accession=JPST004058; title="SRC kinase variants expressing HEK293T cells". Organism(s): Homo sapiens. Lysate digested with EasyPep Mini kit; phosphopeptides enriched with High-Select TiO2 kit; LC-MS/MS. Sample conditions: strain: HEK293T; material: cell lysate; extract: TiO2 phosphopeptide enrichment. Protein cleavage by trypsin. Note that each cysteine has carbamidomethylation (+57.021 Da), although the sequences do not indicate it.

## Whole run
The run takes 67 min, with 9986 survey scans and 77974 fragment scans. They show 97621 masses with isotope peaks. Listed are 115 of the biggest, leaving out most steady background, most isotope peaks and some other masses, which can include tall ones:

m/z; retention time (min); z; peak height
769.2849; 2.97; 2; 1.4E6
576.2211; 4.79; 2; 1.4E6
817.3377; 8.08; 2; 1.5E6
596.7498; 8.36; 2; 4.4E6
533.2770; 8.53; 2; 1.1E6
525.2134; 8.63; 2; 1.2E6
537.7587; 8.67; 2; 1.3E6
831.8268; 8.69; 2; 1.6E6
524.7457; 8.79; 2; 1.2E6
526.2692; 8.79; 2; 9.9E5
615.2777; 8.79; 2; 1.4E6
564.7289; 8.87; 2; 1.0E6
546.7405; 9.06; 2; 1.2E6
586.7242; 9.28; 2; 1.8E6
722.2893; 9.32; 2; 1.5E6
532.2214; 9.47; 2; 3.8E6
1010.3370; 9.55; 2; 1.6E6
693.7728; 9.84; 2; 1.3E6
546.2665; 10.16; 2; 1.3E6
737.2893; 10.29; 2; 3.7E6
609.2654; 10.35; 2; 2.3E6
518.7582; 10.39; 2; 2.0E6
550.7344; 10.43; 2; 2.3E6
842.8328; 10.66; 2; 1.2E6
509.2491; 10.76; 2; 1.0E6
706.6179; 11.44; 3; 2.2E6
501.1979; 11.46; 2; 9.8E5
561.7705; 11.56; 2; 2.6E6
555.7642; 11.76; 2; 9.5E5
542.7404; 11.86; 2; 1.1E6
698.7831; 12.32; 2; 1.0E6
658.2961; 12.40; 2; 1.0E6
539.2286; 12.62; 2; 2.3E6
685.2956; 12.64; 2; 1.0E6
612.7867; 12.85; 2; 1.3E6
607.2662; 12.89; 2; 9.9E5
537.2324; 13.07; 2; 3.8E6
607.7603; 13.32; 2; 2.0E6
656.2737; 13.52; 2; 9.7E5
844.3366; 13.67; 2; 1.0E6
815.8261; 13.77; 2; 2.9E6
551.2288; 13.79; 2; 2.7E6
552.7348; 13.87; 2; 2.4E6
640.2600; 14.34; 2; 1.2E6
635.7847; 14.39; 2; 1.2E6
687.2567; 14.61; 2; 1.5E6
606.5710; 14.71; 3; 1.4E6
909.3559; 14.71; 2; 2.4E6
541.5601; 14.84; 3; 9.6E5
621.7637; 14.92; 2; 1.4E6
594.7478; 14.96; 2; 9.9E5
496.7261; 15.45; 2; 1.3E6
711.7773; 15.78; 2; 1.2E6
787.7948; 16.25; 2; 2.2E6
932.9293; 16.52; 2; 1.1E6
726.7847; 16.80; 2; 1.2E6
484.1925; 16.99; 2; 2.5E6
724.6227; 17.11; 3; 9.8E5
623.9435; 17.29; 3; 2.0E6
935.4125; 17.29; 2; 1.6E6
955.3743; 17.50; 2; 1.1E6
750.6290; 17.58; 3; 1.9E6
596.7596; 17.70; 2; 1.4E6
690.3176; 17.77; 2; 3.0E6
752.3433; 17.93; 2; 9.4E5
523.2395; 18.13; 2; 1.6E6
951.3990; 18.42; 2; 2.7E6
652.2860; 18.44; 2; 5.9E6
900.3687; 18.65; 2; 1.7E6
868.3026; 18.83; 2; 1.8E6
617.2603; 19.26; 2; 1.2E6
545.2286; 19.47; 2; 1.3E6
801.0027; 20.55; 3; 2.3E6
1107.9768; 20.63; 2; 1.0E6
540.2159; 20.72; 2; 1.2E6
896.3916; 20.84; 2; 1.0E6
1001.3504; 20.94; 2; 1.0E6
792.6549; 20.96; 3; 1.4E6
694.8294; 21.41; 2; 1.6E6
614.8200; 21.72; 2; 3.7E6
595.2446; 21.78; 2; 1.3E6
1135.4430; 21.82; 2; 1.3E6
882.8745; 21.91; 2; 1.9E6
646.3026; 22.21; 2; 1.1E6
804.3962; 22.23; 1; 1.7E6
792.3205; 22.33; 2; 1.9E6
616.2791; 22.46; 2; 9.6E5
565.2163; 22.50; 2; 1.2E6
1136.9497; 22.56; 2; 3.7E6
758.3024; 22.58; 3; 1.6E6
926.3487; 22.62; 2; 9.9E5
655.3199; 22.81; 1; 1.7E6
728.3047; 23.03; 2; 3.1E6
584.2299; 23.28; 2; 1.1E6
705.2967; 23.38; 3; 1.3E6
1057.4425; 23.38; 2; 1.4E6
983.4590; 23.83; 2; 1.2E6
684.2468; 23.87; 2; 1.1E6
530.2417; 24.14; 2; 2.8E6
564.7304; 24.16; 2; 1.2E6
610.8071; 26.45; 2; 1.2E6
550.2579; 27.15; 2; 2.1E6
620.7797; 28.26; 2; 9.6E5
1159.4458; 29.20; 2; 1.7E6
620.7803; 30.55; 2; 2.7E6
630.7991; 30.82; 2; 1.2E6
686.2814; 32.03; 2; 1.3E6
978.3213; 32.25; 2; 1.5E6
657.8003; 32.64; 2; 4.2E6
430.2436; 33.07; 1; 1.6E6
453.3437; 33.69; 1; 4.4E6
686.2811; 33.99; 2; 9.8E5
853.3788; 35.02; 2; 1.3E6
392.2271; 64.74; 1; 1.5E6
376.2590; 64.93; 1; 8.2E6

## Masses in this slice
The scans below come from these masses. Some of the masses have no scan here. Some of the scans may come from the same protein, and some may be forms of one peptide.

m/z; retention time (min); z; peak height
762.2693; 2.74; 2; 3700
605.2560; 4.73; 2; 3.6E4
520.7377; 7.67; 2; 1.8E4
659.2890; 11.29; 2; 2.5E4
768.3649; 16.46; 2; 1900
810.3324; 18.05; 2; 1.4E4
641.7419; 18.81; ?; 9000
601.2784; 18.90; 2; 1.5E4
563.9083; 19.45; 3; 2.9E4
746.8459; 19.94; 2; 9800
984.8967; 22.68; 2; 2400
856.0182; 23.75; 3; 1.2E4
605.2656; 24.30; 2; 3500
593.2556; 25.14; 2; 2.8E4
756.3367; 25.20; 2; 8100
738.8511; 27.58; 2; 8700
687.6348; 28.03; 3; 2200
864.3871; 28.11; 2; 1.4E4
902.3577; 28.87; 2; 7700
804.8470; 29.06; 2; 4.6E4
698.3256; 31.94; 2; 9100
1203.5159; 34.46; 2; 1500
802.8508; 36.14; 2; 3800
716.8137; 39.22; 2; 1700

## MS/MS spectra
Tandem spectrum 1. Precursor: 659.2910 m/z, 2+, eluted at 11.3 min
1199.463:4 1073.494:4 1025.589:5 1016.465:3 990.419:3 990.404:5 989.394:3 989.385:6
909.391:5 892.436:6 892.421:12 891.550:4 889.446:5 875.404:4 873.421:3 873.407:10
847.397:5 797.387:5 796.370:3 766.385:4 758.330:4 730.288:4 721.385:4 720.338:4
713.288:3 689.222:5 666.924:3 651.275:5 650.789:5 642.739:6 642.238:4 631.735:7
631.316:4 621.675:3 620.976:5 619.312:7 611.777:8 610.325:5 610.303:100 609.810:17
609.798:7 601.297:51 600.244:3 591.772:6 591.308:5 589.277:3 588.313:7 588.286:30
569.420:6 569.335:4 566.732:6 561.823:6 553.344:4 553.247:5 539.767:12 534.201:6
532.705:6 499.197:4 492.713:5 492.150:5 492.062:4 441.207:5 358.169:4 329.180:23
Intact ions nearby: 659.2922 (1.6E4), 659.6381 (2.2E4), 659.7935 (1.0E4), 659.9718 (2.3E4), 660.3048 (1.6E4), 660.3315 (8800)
Ranking:
#1 KAEPYETS[Phospho]QGK | 0.80
#2 KAEPYET[Phospho]SQGK | 0.15
The doubt is over which residue is modified.
Assignments for the first candidate: 329.180 = b3, 499.197 = y4, 600.244 = y5, 610.303 = precursor-98(2+), 631.316 = y6-98, 650.789 = precursor-17(2+), 989.394 = y8, 1016.465 = b9-98, 1073.494 = b10-98

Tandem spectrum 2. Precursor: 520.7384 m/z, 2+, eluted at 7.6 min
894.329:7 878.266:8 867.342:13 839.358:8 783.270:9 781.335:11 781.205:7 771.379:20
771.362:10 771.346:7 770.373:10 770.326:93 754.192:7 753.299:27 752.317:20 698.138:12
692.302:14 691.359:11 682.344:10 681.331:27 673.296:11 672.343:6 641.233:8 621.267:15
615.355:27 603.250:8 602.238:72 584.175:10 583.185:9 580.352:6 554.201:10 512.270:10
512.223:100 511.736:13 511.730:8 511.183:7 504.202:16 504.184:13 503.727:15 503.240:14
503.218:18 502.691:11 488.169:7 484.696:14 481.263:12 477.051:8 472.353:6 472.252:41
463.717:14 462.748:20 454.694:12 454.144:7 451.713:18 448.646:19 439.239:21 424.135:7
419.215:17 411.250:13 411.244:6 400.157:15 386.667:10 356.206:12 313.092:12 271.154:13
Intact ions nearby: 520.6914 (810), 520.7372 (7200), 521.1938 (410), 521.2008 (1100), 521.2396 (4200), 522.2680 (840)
Ranking:
#1 NRPAPY[Phospho]SR | 0.25
#2 NRPAPYS[Phospho]R | 0.05
The doubt is over which residue is modified.
Assignments for the first candidate: 271.154 = b2, 411.250 = a4, 439.239 = b4, 463.717 = y7(2+), 511.730 = precursor-18(2+), 512.223 = precursor-17(2+), 602.238 = y4, 752.317 = y6-18, 753.299 = y6-17, 770.326 = y6

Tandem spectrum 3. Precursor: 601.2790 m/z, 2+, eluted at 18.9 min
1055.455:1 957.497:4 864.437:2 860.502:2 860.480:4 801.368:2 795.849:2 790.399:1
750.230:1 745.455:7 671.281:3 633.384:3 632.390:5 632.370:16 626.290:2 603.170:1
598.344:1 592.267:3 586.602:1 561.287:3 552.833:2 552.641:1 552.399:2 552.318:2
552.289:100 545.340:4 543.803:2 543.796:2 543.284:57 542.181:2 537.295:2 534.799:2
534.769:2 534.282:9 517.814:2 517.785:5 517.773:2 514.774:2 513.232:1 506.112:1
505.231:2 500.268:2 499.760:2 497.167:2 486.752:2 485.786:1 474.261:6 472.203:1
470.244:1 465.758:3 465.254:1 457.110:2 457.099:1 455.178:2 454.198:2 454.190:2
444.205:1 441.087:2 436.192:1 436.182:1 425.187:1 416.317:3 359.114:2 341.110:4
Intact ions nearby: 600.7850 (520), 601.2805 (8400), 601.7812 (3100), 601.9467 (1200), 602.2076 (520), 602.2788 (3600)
Ranking:
#1 S[Phospho]SSDLSEIRK | 0.95
Assignments: 359.114 = b4-98, 457.099 = b4, 465.254 = y8-18(2+), 472.203 = b5-98, 474.261 = y8(2+), 517.773 = y9(2+), 545.340 = y4, 552.289 = precursor-98(2+), 592.267 = precursor-18(2+), 632.370 = y5, 745.455 = y6, 801.368 = b8-98, 860.480 = y7

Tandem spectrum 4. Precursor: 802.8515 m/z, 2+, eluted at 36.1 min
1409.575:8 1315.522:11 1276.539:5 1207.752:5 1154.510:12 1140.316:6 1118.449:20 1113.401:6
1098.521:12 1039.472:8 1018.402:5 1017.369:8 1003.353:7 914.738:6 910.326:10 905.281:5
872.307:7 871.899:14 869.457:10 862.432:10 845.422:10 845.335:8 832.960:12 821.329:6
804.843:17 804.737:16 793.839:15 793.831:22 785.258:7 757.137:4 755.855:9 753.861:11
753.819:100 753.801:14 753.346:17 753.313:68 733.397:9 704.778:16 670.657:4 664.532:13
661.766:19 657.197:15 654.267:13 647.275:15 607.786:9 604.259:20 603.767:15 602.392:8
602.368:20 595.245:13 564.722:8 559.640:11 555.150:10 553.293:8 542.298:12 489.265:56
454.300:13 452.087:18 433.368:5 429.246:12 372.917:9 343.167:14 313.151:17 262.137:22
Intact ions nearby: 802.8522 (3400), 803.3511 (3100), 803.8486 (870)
Ranking:
#1 VPDSTY[Phospho]EMIGGLDK | 0.70
#2 VPDST[Phospho]YEMIGGLDK | 0.15
#3 VPDS[Phospho]TYEMIGGLDK | 0.10
The doubt is over which residue is modified.
Assignments for the first candidate: 262.137 = y2, 489.265 = y5, 595.245 = y10-17(2+), 603.767 = y10(2+), 647.275 = y11(2+), 704.778 = y12(2+), 733.397 = y7, 753.313 = y13(2+), 753.819 = y13(2+) isotope, 753.861 = precursor-98(2+), 793.839 = precursor-18(2+), 845.422 = y8-17, 862.432 = y8, 872.307 = b7, 1003.353 = b8, 1276.539 = y11-17

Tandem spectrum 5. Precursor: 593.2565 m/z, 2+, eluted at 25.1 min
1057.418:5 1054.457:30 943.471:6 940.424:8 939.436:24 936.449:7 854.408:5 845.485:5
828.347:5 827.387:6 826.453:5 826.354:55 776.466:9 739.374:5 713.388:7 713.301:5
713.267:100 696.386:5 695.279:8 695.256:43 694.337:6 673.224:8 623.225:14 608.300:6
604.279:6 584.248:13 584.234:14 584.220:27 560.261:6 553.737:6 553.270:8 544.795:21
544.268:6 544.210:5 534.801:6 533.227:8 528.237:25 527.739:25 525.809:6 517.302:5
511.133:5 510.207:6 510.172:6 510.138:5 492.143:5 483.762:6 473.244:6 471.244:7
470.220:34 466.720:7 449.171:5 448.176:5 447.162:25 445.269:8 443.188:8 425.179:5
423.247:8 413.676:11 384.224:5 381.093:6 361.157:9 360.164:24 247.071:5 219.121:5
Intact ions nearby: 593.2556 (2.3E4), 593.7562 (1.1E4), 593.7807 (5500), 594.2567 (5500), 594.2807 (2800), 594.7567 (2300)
Ranking:
#1 MDLIEHY[Phospho]GK | 0.99
Assignments: 247.071 = b2, 360.164 = b3, 413.676 = y6(2+), 447.162 = y3, 470.220 = y7(2+), 471.244 = internal-DLIE, 473.244 = b4, 510.138 = internal-EHY[Phospho], 527.739 = y8(2+), 528.237 = y8(2+) isotope, 544.268 = precursor-98(2+), 584.220 = y4, 584.248 = precursor-18(2+), 623.225 = internal-IEHY[Phospho], 695.256 = y5-18, 713.267 = y5, 826.354 = y6, 939.436 = y7, 1054.457 = y8

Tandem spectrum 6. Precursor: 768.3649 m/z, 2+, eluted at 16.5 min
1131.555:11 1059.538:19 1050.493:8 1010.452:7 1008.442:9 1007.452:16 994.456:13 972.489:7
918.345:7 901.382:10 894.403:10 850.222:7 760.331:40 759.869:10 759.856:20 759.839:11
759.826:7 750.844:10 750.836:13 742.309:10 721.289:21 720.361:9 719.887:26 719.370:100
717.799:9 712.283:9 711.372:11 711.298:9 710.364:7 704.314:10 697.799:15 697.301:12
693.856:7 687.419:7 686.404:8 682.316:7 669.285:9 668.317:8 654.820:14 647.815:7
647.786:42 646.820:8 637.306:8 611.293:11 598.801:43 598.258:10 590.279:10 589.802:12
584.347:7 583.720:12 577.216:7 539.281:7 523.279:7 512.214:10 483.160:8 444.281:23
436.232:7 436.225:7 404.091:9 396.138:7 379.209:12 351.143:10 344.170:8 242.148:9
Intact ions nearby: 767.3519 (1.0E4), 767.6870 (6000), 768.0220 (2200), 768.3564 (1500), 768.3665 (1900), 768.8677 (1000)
Ranking:
#1 LQHGSTETAS[Phospho]PSIK | 0.85
Assignments: 242.148 = b2, 379.209 = b3, 436.232 = b4, 444.281 = y4, 598.801 = y12-98(2+), 647.786 = y12(2+), 682.316 = y6, 719.370 = precursor-98(2+), 759.839 = precursor-17(2+), 894.403 = y8-18, 994.456 = b10-98, 1059.538 = y11-98

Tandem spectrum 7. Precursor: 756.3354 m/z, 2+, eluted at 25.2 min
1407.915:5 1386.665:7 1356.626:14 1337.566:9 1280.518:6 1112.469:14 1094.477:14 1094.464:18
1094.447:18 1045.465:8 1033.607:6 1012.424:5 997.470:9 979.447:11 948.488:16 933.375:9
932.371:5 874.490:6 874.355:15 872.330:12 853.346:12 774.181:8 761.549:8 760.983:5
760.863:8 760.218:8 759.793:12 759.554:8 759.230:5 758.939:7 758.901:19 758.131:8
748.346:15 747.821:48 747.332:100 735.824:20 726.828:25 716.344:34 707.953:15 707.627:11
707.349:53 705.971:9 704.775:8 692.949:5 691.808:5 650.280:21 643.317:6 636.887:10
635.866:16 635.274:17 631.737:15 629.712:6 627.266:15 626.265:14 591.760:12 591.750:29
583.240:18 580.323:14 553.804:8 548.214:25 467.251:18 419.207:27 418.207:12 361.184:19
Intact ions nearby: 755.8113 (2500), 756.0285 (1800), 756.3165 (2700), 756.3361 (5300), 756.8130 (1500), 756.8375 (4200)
Ranking:
#1 [Acetyl]-SLSHLY[Phospho]RDGEGR | 0.99
Assignments: 361.184 = y3, 418.207 = y4, 580.323 = b5, 583.240 = y9-17(2+), 591.760 = y9(2+), 626.265 = y10-18(2+), 635.274 = y10(2+), 650.280 = internal-HLY[Phospho]R, 691.808 = y11(2+), 707.349 = precursor-98(2+), 747.332 = precursor-18(2+), 747.821 = precursor-17(2+), 932.371 = y7, 979.447 = b7, 1045.465 = y8, 1094.464 = b8, 1280.518 = b10, 1337.566 = b11

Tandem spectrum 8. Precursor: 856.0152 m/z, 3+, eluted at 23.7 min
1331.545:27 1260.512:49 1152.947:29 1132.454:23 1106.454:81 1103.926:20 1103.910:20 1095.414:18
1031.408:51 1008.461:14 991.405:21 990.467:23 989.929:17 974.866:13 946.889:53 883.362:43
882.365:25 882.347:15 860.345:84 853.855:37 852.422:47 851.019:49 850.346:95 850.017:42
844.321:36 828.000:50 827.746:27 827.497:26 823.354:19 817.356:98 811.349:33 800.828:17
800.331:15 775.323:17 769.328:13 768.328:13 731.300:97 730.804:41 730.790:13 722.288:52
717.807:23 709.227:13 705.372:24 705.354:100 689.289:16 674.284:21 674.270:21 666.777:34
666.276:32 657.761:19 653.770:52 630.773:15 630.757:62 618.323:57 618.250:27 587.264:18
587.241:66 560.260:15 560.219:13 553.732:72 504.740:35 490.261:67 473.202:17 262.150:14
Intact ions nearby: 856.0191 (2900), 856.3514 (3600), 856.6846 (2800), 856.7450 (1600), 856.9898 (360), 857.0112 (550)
Ranking:
#1 AADSQNSGEGNTGAAESS[Phospho]FSQEVSR | 0.75
#2 AADSQNSGEGNTGAAES[Phospho]SFSQEVSR | 0.25
The doubt is over which residue is modified.
Assignments for the first candidate: 262.150 = y2, 473.202 = b5, 490.261 = y4, 504.740 = y9-98(2+), 553.732 = y9(2+), 587.241 = b6, 618.250 = y10(2+), 618.323 = y5, 653.770 = y11(2+), 674.270 = b7, 689.289 = y12(2+), 705.354 = y6, 717.807 = y13(2+), 731.300 = b8, 768.328 = y14(2+), 823.354 = precursor-98(3+), 850.017 = precursor-18(3+), 850.346 = precursor-17(3+), 852.422 = y7, 853.855 = y16(2+), 860.345 = b9, 946.889 = y18(2+), 1008.461 = y9-98, 1031.408 = b11, 1106.454 = y9, 1132.454 = b12, 1260.512 = b14, 1331.545 = b15

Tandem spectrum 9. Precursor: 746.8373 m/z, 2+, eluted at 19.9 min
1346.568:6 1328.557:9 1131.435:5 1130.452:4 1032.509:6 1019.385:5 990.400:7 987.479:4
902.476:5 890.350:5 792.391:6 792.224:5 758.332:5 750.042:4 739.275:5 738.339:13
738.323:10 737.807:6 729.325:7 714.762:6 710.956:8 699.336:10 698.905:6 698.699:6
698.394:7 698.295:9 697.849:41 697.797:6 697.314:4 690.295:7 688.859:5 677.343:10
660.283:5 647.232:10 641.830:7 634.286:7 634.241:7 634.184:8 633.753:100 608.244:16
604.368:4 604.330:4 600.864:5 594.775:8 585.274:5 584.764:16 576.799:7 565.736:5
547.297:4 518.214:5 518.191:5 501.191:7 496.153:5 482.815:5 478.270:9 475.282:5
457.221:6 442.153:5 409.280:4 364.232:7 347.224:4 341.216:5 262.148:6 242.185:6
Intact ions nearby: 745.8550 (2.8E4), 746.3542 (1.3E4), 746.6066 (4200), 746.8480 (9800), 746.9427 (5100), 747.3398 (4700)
Ranking:
#1 LLHNS[Phospho]EDEQSLK | 0.99
Assignments: 242.185 = y2-18, 347.224 = y3, 364.232 = b3, 475.282 = y4, 478.270 = b4, 501.191 = b8-17(2+), 547.297 = b5-98, 584.764 = y10-98(2+), 604.330 = y5, 608.244 = b10-18(2+), 633.753 = y10(2+), 690.295 = y11(2+), 697.849 = precursor-98(2+), 738.323 = precursor-17(2+), 1328.557 = b11-18, 1346.568 = b11

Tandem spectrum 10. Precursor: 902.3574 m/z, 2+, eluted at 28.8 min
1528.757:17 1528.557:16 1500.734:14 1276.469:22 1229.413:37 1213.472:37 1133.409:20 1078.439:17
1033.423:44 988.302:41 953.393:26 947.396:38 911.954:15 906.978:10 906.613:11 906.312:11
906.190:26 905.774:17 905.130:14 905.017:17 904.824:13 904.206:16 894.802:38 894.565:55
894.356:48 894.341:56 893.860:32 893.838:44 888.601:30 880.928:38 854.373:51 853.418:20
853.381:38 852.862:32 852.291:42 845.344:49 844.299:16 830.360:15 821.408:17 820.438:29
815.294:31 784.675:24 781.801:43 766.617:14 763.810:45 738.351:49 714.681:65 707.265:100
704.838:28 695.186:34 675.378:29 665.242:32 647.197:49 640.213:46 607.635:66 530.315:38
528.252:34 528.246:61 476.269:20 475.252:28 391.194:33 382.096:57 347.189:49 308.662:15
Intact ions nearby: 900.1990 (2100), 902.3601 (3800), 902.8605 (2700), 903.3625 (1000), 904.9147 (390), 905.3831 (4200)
Ranking:
#1 NYLHY[Phospho]SLY[Phospho]DQAEK | 0.98
Assignments: 347.189 = y3, 391.194 = b3, 475.252 = y4, 528.252 = b4, 665.242 = b9(2+), 707.265 = y10(2+), 763.810 = y11(2+), 815.294 = y6-18, 845.344 = y12(2+), 853.381 = precursor-98(2+), 893.838 = precursor-17(2+), 894.341 = precursor-17(2+) isotope, 953.393 = b7-18, 1033.423 = y8, 1276.469 = y9, 1528.557 = b11

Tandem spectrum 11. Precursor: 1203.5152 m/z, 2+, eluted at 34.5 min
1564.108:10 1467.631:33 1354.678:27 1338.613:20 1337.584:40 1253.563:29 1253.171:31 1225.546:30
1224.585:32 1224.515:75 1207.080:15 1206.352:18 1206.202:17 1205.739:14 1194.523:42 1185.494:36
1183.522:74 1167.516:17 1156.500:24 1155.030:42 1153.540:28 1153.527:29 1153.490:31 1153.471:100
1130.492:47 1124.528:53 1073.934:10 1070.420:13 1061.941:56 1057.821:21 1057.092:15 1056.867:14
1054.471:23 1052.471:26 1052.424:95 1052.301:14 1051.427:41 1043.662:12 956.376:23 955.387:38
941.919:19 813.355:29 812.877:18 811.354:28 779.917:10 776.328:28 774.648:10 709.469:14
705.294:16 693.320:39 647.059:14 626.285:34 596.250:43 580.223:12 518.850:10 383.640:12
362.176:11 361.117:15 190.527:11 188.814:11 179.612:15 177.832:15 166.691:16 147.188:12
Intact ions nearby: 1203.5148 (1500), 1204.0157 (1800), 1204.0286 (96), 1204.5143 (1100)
Ranking:
#1 SASSYSDIEEIATPDSSAPSS[Phospho]PK | 0.30
#2 SASSYSDIEEIATPDSS[Phospho]APSSPK | 0.20
#3 SASSYSDIEEIATPDSSAPS[Phospho]SPK | 0.20
#4 SASSYSDIEEIATPDS[Phospho]SAPSSPK | 0.15
The doubt is over which residue is modified.
Assignments for the first candidate: 811.354 = b8, 955.387 = y9, 1051.427 = b10-18, 1052.424 = y10, 1153.471 = y11, 1194.523 = precursor-18(2+), 1224.515 = y12, 1253.563 = b12, 1337.584 = y13

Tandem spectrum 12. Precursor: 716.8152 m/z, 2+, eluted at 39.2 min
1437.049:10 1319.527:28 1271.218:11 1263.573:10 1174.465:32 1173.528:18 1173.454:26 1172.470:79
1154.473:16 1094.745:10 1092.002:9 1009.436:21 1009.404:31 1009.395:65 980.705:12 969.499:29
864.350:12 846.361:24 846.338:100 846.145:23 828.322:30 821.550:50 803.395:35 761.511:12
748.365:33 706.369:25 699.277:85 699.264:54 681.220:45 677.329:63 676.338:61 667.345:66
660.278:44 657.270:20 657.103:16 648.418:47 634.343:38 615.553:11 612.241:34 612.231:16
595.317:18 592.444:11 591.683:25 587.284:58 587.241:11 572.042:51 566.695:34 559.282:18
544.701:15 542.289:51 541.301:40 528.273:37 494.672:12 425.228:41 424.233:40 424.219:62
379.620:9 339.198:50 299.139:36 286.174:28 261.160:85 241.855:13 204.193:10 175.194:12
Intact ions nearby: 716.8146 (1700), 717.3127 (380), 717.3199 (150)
Ranking:
#1 IFYYFSNSPS[Phospho]K | 0.75
#2 IFYYFSNS[Phospho]PSK | 0.25
The doubt is over which residue is modified.
Assignments for the first candidate: 261.160 = b2, 424.219 = b3, 587.284 = b4, 612.241 = y5, 660.278 = y10(2+), 699.277 = y6, 748.365 = y7-98, 828.322 = y7-18, 846.338 = y7, 1009.404 = y8, 1154.473 = y9-18, 1172.470 = y9, 1319.527 = y10

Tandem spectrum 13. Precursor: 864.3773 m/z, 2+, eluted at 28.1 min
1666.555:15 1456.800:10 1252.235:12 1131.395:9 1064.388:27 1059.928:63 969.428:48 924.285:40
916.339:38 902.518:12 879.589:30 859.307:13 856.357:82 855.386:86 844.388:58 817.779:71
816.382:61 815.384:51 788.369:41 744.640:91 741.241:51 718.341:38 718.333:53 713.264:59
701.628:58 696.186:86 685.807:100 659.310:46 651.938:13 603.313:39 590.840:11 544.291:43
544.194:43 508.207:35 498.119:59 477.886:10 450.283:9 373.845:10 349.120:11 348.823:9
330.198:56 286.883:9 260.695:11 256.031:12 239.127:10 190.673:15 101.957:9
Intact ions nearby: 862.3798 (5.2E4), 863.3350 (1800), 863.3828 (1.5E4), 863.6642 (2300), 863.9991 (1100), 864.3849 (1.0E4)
Ranking:
#1 LFVENDS[Phospho]PSDGGTPGR | 0.85
Assignments: 544.291 = y6, 603.313 = b5, 659.310 = y7, 718.341 = b6, 815.384 = precursor-98(2+)

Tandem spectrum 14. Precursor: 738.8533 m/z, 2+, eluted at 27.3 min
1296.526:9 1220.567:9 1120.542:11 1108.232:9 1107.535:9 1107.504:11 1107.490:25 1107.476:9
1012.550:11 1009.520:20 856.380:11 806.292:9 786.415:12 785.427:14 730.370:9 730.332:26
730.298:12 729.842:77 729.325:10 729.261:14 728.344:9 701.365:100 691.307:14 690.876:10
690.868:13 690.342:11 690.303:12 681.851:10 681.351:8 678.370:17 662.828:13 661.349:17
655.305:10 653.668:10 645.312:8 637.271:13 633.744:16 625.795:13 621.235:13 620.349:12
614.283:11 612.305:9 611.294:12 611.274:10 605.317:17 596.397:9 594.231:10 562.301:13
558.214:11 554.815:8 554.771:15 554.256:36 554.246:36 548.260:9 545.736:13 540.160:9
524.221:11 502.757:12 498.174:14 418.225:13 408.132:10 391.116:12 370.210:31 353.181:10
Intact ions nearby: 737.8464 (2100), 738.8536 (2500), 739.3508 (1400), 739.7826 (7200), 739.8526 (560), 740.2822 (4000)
Ranking:
#1 QQLPQT[Phospho]PPSCLK | 0.90
Assignments: 353.181 = b3-17, 370.210 = b3, 545.736 = y9-17(2+), 554.246 = y9(2+), 678.370 = b6-98, 701.365 = y6, 729.842 = precursor-18(2+), 730.332 = precursor-17(2+), 1009.520 = y9-98, 1107.490 = y9, 1220.567 = y10

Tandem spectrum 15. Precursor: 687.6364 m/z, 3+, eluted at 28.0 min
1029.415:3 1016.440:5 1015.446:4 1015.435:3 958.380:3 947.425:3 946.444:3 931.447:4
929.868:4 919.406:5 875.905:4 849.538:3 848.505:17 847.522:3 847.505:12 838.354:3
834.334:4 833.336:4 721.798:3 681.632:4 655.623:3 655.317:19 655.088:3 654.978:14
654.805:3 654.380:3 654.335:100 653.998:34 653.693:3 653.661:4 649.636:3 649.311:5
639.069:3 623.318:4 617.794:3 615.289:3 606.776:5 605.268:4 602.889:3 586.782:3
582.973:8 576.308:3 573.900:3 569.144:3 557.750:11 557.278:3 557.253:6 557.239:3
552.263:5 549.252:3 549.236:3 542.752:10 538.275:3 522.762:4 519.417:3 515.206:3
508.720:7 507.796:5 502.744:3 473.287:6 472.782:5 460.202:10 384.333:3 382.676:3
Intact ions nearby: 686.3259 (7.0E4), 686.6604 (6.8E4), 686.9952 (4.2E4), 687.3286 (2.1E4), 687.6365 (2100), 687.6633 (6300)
Ranking:
#1 YM[Oxidation]LTHQELAS[Phospho]DGEIETK | 0.65
#2 YM[Oxidation]LTHQELASDGEIET[Phospho]K | 0.25
The doubt is over which residue is modified.
Assignments for the first candidate: 460.202 = b7(2+), 515.206 = y9(2+), 522.762 = y10-98(2+), 552.263 = b9(2+), 586.782 = b10-98(2+), 654.978 = precursor-98(3+), 655.317 = precursor-98(3+) isotope, 681.632 = precursor-18(3+), 721.798 = b12(2+), 834.334 = b14-17(2+), 875.905 = y15(2+), 919.406 = b7, 931.447 = y9-98, 958.380 = y8, 1015.446 = b8-17, 1029.415 = y9

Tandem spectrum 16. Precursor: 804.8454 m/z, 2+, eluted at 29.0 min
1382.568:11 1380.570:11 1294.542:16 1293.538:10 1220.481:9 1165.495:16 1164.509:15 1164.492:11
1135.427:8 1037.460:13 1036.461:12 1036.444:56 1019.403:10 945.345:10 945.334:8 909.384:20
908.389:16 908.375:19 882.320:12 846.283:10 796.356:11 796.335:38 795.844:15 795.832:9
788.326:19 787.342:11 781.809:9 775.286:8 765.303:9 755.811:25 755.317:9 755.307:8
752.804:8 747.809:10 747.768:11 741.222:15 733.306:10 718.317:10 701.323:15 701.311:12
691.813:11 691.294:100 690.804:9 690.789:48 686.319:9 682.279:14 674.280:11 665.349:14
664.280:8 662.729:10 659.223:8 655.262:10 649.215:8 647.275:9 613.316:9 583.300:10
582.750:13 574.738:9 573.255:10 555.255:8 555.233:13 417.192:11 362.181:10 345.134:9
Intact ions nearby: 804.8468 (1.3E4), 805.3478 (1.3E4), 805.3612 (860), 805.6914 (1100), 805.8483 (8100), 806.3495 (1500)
Ranking:
#1 VESEQQY[Phospho]FEIEK | 0.99
Assignments: 555.233 = b5-18, 573.255 = b5, 582.750 = y8(2+), 647.275 = y9(2+), 665.349 = y5, 682.279 = y10-17(2+), 690.789 = y10(2+), 701.311 = b6, 755.307 = y11(2+), 795.844 = precursor-18(2+), 796.335 = precursor-17(2+), 908.375 = y6, 909.384 = y6 isotope, 1019.403 = y7-17, 1036.444 = y7, 1164.492 = y8, 1293.538 = y9, 1380.570 = y10

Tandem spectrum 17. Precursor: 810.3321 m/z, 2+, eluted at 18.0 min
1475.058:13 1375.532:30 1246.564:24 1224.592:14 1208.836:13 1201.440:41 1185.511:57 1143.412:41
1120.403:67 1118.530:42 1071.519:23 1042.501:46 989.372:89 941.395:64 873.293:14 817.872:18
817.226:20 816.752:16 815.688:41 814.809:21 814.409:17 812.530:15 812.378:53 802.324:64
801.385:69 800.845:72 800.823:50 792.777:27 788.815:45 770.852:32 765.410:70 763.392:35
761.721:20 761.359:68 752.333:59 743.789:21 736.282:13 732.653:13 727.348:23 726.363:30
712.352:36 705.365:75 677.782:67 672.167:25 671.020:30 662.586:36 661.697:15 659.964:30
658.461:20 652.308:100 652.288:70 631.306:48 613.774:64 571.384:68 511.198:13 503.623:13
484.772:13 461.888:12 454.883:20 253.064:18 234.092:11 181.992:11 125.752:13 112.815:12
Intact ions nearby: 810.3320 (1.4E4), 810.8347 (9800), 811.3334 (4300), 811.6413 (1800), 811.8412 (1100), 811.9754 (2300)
Ranking:
#1 CKEGRDY[Phospho]NAPDSK | 0.55
Assignments: 631.306 = b5, 989.372 = b7

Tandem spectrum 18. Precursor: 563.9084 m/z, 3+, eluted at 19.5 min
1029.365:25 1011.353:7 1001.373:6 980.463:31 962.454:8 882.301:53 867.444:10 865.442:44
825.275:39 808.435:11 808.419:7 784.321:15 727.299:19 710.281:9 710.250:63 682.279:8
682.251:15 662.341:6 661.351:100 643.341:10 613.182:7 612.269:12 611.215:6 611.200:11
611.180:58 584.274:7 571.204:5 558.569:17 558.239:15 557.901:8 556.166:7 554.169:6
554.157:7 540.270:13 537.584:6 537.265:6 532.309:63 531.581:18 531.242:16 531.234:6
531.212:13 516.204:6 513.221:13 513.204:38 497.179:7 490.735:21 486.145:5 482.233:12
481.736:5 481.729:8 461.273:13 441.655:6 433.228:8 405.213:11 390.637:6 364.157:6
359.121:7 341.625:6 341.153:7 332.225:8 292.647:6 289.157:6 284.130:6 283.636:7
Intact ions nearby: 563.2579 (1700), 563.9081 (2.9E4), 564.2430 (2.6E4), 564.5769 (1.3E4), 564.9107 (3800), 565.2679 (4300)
Ranking:
#1 RDS[Phospho]DGVDGFEAEGKK | 0.99
Assignments: 332.225 = y3, 341.153 = b3-98, 364.157 = b7-98(2+), 433.228 = y8(2+), 441.655 = b8(2+), 461.273 = y4, 481.736 = y9-18(2+), 490.735 = y9(2+), 513.204 = b5-98, 531.242 = precursor-98(3+), 531.581 = precursor-98(3+) isotope, 532.309 = y5, 540.270 = y10(2+), 554.157 = b4, 557.901 = precursor-18(3+), 558.239 = precursor-17(3+), 558.569 = precursor-17(3+) isotope, 611.180 = b5, 612.269 = b6-98, 643.341 = y6-18, 661.351 = y6, 682.251 = a6, 710.250 = b6, 727.299 = b7-98, 784.321 = b8-98, 808.419 = y7, 825.275 = b7, 865.442 = y8, 882.301 = b8, 962.454 = y9-18, 980.463 = y9, 1001.373 = a9, 1011.353 = b9-18, 1029.365 = b9

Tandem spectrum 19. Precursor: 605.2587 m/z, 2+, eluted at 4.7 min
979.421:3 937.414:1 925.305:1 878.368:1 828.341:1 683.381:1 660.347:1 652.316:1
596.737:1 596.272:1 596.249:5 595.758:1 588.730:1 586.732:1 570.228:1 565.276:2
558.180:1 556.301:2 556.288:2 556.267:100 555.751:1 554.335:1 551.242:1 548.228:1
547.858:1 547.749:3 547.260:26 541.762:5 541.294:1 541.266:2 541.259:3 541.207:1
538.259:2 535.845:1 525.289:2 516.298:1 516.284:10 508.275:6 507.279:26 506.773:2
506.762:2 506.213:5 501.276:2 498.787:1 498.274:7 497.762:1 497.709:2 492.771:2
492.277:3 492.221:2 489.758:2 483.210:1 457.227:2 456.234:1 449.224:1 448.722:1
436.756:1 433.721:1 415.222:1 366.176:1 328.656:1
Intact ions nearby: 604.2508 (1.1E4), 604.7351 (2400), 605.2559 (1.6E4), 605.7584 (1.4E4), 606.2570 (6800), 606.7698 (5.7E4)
Ranking:
#1 KRS[Phospho]ISES[Phospho]SR | 0.35
#2 KRS[Phospho]ISESS[Phospho]R | 0.30
#3 KRSIS[Phospho]ES[Phospho]SR | 0.15
#4 KRSIS[Phospho]ESS[Phospho]R | 0.15
The doubt is over which residue is modified.
Assignments for the first candidate: 492.221 = y8-98(2+), 541.207 = y8(2+), 554.335 = b5-98, 556.267 = precursor-98(2+), 565.276 = b4, 596.249 = precursor-18(2+), 596.737 = precursor-17(2+), 652.316 = b5, 683.381 = b6-98, 925.305 = y7, 937.414 = b8-98

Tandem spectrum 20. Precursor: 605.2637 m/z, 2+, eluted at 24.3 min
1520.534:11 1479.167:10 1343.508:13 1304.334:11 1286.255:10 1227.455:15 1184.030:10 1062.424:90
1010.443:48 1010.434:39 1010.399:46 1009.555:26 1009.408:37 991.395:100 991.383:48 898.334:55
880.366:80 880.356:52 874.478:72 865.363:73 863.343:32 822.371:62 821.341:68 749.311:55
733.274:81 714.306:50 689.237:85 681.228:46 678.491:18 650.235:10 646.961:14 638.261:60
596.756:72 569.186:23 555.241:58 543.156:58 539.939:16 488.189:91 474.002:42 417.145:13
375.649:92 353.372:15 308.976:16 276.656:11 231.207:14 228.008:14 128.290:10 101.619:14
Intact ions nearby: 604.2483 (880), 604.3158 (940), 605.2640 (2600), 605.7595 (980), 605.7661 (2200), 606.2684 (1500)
Ranking:
#1 SLENQTY[Phospho]FK | 0.90
Assignments: 555.241 = b5-17, 596.756 = precursor-17(2+), 638.261 = y4, 863.343 = y6-17, 880.356 = y6, 898.334 = b7-18, 991.395 = y7-18, 1009.408 = y7

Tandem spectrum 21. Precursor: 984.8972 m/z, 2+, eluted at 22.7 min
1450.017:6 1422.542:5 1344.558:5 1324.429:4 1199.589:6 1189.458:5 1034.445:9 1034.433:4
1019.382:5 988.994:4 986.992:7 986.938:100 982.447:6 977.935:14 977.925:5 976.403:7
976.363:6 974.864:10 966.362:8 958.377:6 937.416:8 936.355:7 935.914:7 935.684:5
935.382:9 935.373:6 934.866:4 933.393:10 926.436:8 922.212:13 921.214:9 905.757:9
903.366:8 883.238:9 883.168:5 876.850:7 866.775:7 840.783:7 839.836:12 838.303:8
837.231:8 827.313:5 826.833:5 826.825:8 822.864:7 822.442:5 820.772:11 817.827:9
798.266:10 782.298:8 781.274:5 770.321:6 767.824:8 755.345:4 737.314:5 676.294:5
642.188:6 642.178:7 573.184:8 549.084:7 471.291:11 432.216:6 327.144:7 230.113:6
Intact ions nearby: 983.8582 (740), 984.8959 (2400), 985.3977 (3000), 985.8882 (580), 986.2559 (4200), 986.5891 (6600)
Ranking:
#1 YQTGEY[Phospho]LTEQEDEQR | 0.75
#2 Y[Phospho]QTGEYLTEQEDEQR | 0.10
The doubt is over which residue is modified.
Assignments for the first candidate: 432.216 = y3, 676.294 = y5, 903.366 = y14(2+), 933.393 = y7, 935.373 = b7, 935.914 = precursor-98(2+), 1019.382 = b8-17, 1034.433 = y8, 1422.542 = b11

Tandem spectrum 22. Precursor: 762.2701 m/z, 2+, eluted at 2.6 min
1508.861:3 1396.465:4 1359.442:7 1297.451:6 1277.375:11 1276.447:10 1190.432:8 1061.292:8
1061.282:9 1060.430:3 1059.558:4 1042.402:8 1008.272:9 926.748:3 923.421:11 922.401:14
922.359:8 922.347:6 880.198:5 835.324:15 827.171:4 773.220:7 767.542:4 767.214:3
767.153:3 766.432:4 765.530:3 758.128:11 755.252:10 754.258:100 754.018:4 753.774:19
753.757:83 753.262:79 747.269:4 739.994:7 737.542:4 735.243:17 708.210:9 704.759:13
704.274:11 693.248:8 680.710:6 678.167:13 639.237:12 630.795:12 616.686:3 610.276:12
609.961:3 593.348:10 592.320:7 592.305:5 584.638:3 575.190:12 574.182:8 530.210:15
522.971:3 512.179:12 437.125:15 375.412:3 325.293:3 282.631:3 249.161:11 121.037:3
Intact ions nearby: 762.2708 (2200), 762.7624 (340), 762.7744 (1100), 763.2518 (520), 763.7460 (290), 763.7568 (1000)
Ranking:
#1 CSGCHSY[Phospho]QESTK | 0.80
Assignments: 530.210 = y8(2+), 592.305 = y5, 680.710 = b11-17(2+), 753.262 = precursor-18(2+), 753.757 = precursor-17(2+), 754.258 = precursor-17(2+) isotope, 835.324 = y6, 922.359 = y7, 1042.402 = y8-17, 1276.447 = y10

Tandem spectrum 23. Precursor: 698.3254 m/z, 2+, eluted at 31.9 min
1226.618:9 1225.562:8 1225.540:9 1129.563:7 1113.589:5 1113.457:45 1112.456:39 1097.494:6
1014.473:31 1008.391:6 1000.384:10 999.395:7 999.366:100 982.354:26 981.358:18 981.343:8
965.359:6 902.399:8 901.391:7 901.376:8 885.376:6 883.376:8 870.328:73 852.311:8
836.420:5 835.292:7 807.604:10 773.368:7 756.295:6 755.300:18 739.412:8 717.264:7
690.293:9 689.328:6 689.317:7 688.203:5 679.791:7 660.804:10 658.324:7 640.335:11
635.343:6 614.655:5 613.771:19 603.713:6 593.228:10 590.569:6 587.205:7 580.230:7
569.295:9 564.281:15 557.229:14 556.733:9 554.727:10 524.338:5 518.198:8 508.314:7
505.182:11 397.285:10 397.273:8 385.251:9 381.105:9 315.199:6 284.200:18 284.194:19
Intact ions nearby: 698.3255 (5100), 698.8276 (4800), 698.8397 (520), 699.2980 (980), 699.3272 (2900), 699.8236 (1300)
Ranking:
#1 GILLEDGSES[Phospho]PAK | 0.90
#2 GILLEDGS[Phospho]ESPAK | 0.10
The doubt is over which residue is modified.
Assignments for the first candidate: 284.194 = b3, 315.199 = y3, 397.285 = b4, 508.314 = b5-18, 556.733 = y10(2+), 564.281 = y11-98(2+), 593.228 = y5-18, 660.804 = y12-18(2+), 689.317 = precursor-18(2+), 755.300 = y7, 852.311 = y8-18, 870.328 = y8, 901.391 = y9-98, 981.358 = y9-18, 982.354 = y9-17, 999.366 = y9, 1014.473 = y10-98, 1112.456 = y10, 1113.457 = y10 isotope, 1225.540 = y11

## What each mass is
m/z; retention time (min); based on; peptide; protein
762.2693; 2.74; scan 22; CSGCHSY[Phospho]QESTK (uncertain); USP22, if the peptide is right
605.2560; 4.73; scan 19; KRS[Phospho]ISES[Phospho]SR (site uncertain); PNN
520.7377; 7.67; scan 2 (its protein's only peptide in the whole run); NRPAPY[Phospho]SR (only a guess); ALYREF, if the peptide is right (rests on one peptide)
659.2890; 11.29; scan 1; KAEPYETS[Phospho]QGK (site uncertain); TLK2
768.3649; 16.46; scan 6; LQHGSTETAS[Phospho]PSIK; NAV1
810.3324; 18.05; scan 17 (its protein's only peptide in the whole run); CKEGRDY[Phospho]NAPDSK (uncertain); G2E3, if the peptide is right (rests on one peptide)
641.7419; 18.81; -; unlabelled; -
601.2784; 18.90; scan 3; S[Phospho]SSDLSEIRK; SENP7
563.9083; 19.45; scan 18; RDS[Phospho]DGVDGFEAEGKK; ZFR
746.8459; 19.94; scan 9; LLHNS[Phospho]EDEQSLK; BRWD1
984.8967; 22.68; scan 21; YQTGEY[Phospho]LTEQEDEQR (site uncertain); BCORL1
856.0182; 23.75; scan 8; AADSQNSGEGNTGAAESS[Phospho]FSQEVSR (site uncertain); TPR
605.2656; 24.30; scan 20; SLENQTY[Phospho]FK; AKAP9
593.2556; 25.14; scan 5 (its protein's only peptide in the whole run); MDLIEHY[Phospho]GK; GPN2 (rests on one peptide)
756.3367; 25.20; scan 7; [Acetyl]-SLSHLY[Phospho]RDGEGR; TFIP11
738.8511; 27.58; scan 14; QQLPQT[Phospho]PPSCLK; FTSJ3
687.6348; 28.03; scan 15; YM[Oxidation]LTHQELAS[Phospho]DGEIETK (site uncertain); KIF23
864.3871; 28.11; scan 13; LFVENDS[Phospho]PSDGGTPGR; RBL2
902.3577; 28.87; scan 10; NYLHY[Phospho]SLY[Phospho]DQAEK; PSMD3
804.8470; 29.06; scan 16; VESEQQY[Phospho]FEIEK; TPR
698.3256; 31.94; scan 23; GILLEDGSES[Phospho]PAK (site uncertain); RBL2
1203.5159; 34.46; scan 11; SASSYSDIEEIATPDSSAPSS[Phospho]PK (site uncertain); NAV1
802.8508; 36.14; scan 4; VPDSTY[Phospho]EMIGGLDK (site uncertain); PSMC5
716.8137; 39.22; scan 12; IFYYFSNSPS[Phospho]K (site uncertain); RBL2

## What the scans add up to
- Scans 6 and 11: 2 peptides of Neuron navigator 1 (NAV1, Q8NEY1). These scans cover residues 1233-1269 of its 1877 residues.
- Scans 8 and 16: 2 peptides of Nucleoprotein TPR (TPR, P12270). These scans cover residues 48-59 and 2031-2055 of its 2363 residues.
- Scans 12, 13 and 23: 3 peptides of Retinoblastoma-like protein 2 (RBL2, Q08999). These scans cover residues 682-697, 1073-1083 and 1103-1115 of its 1139 residues.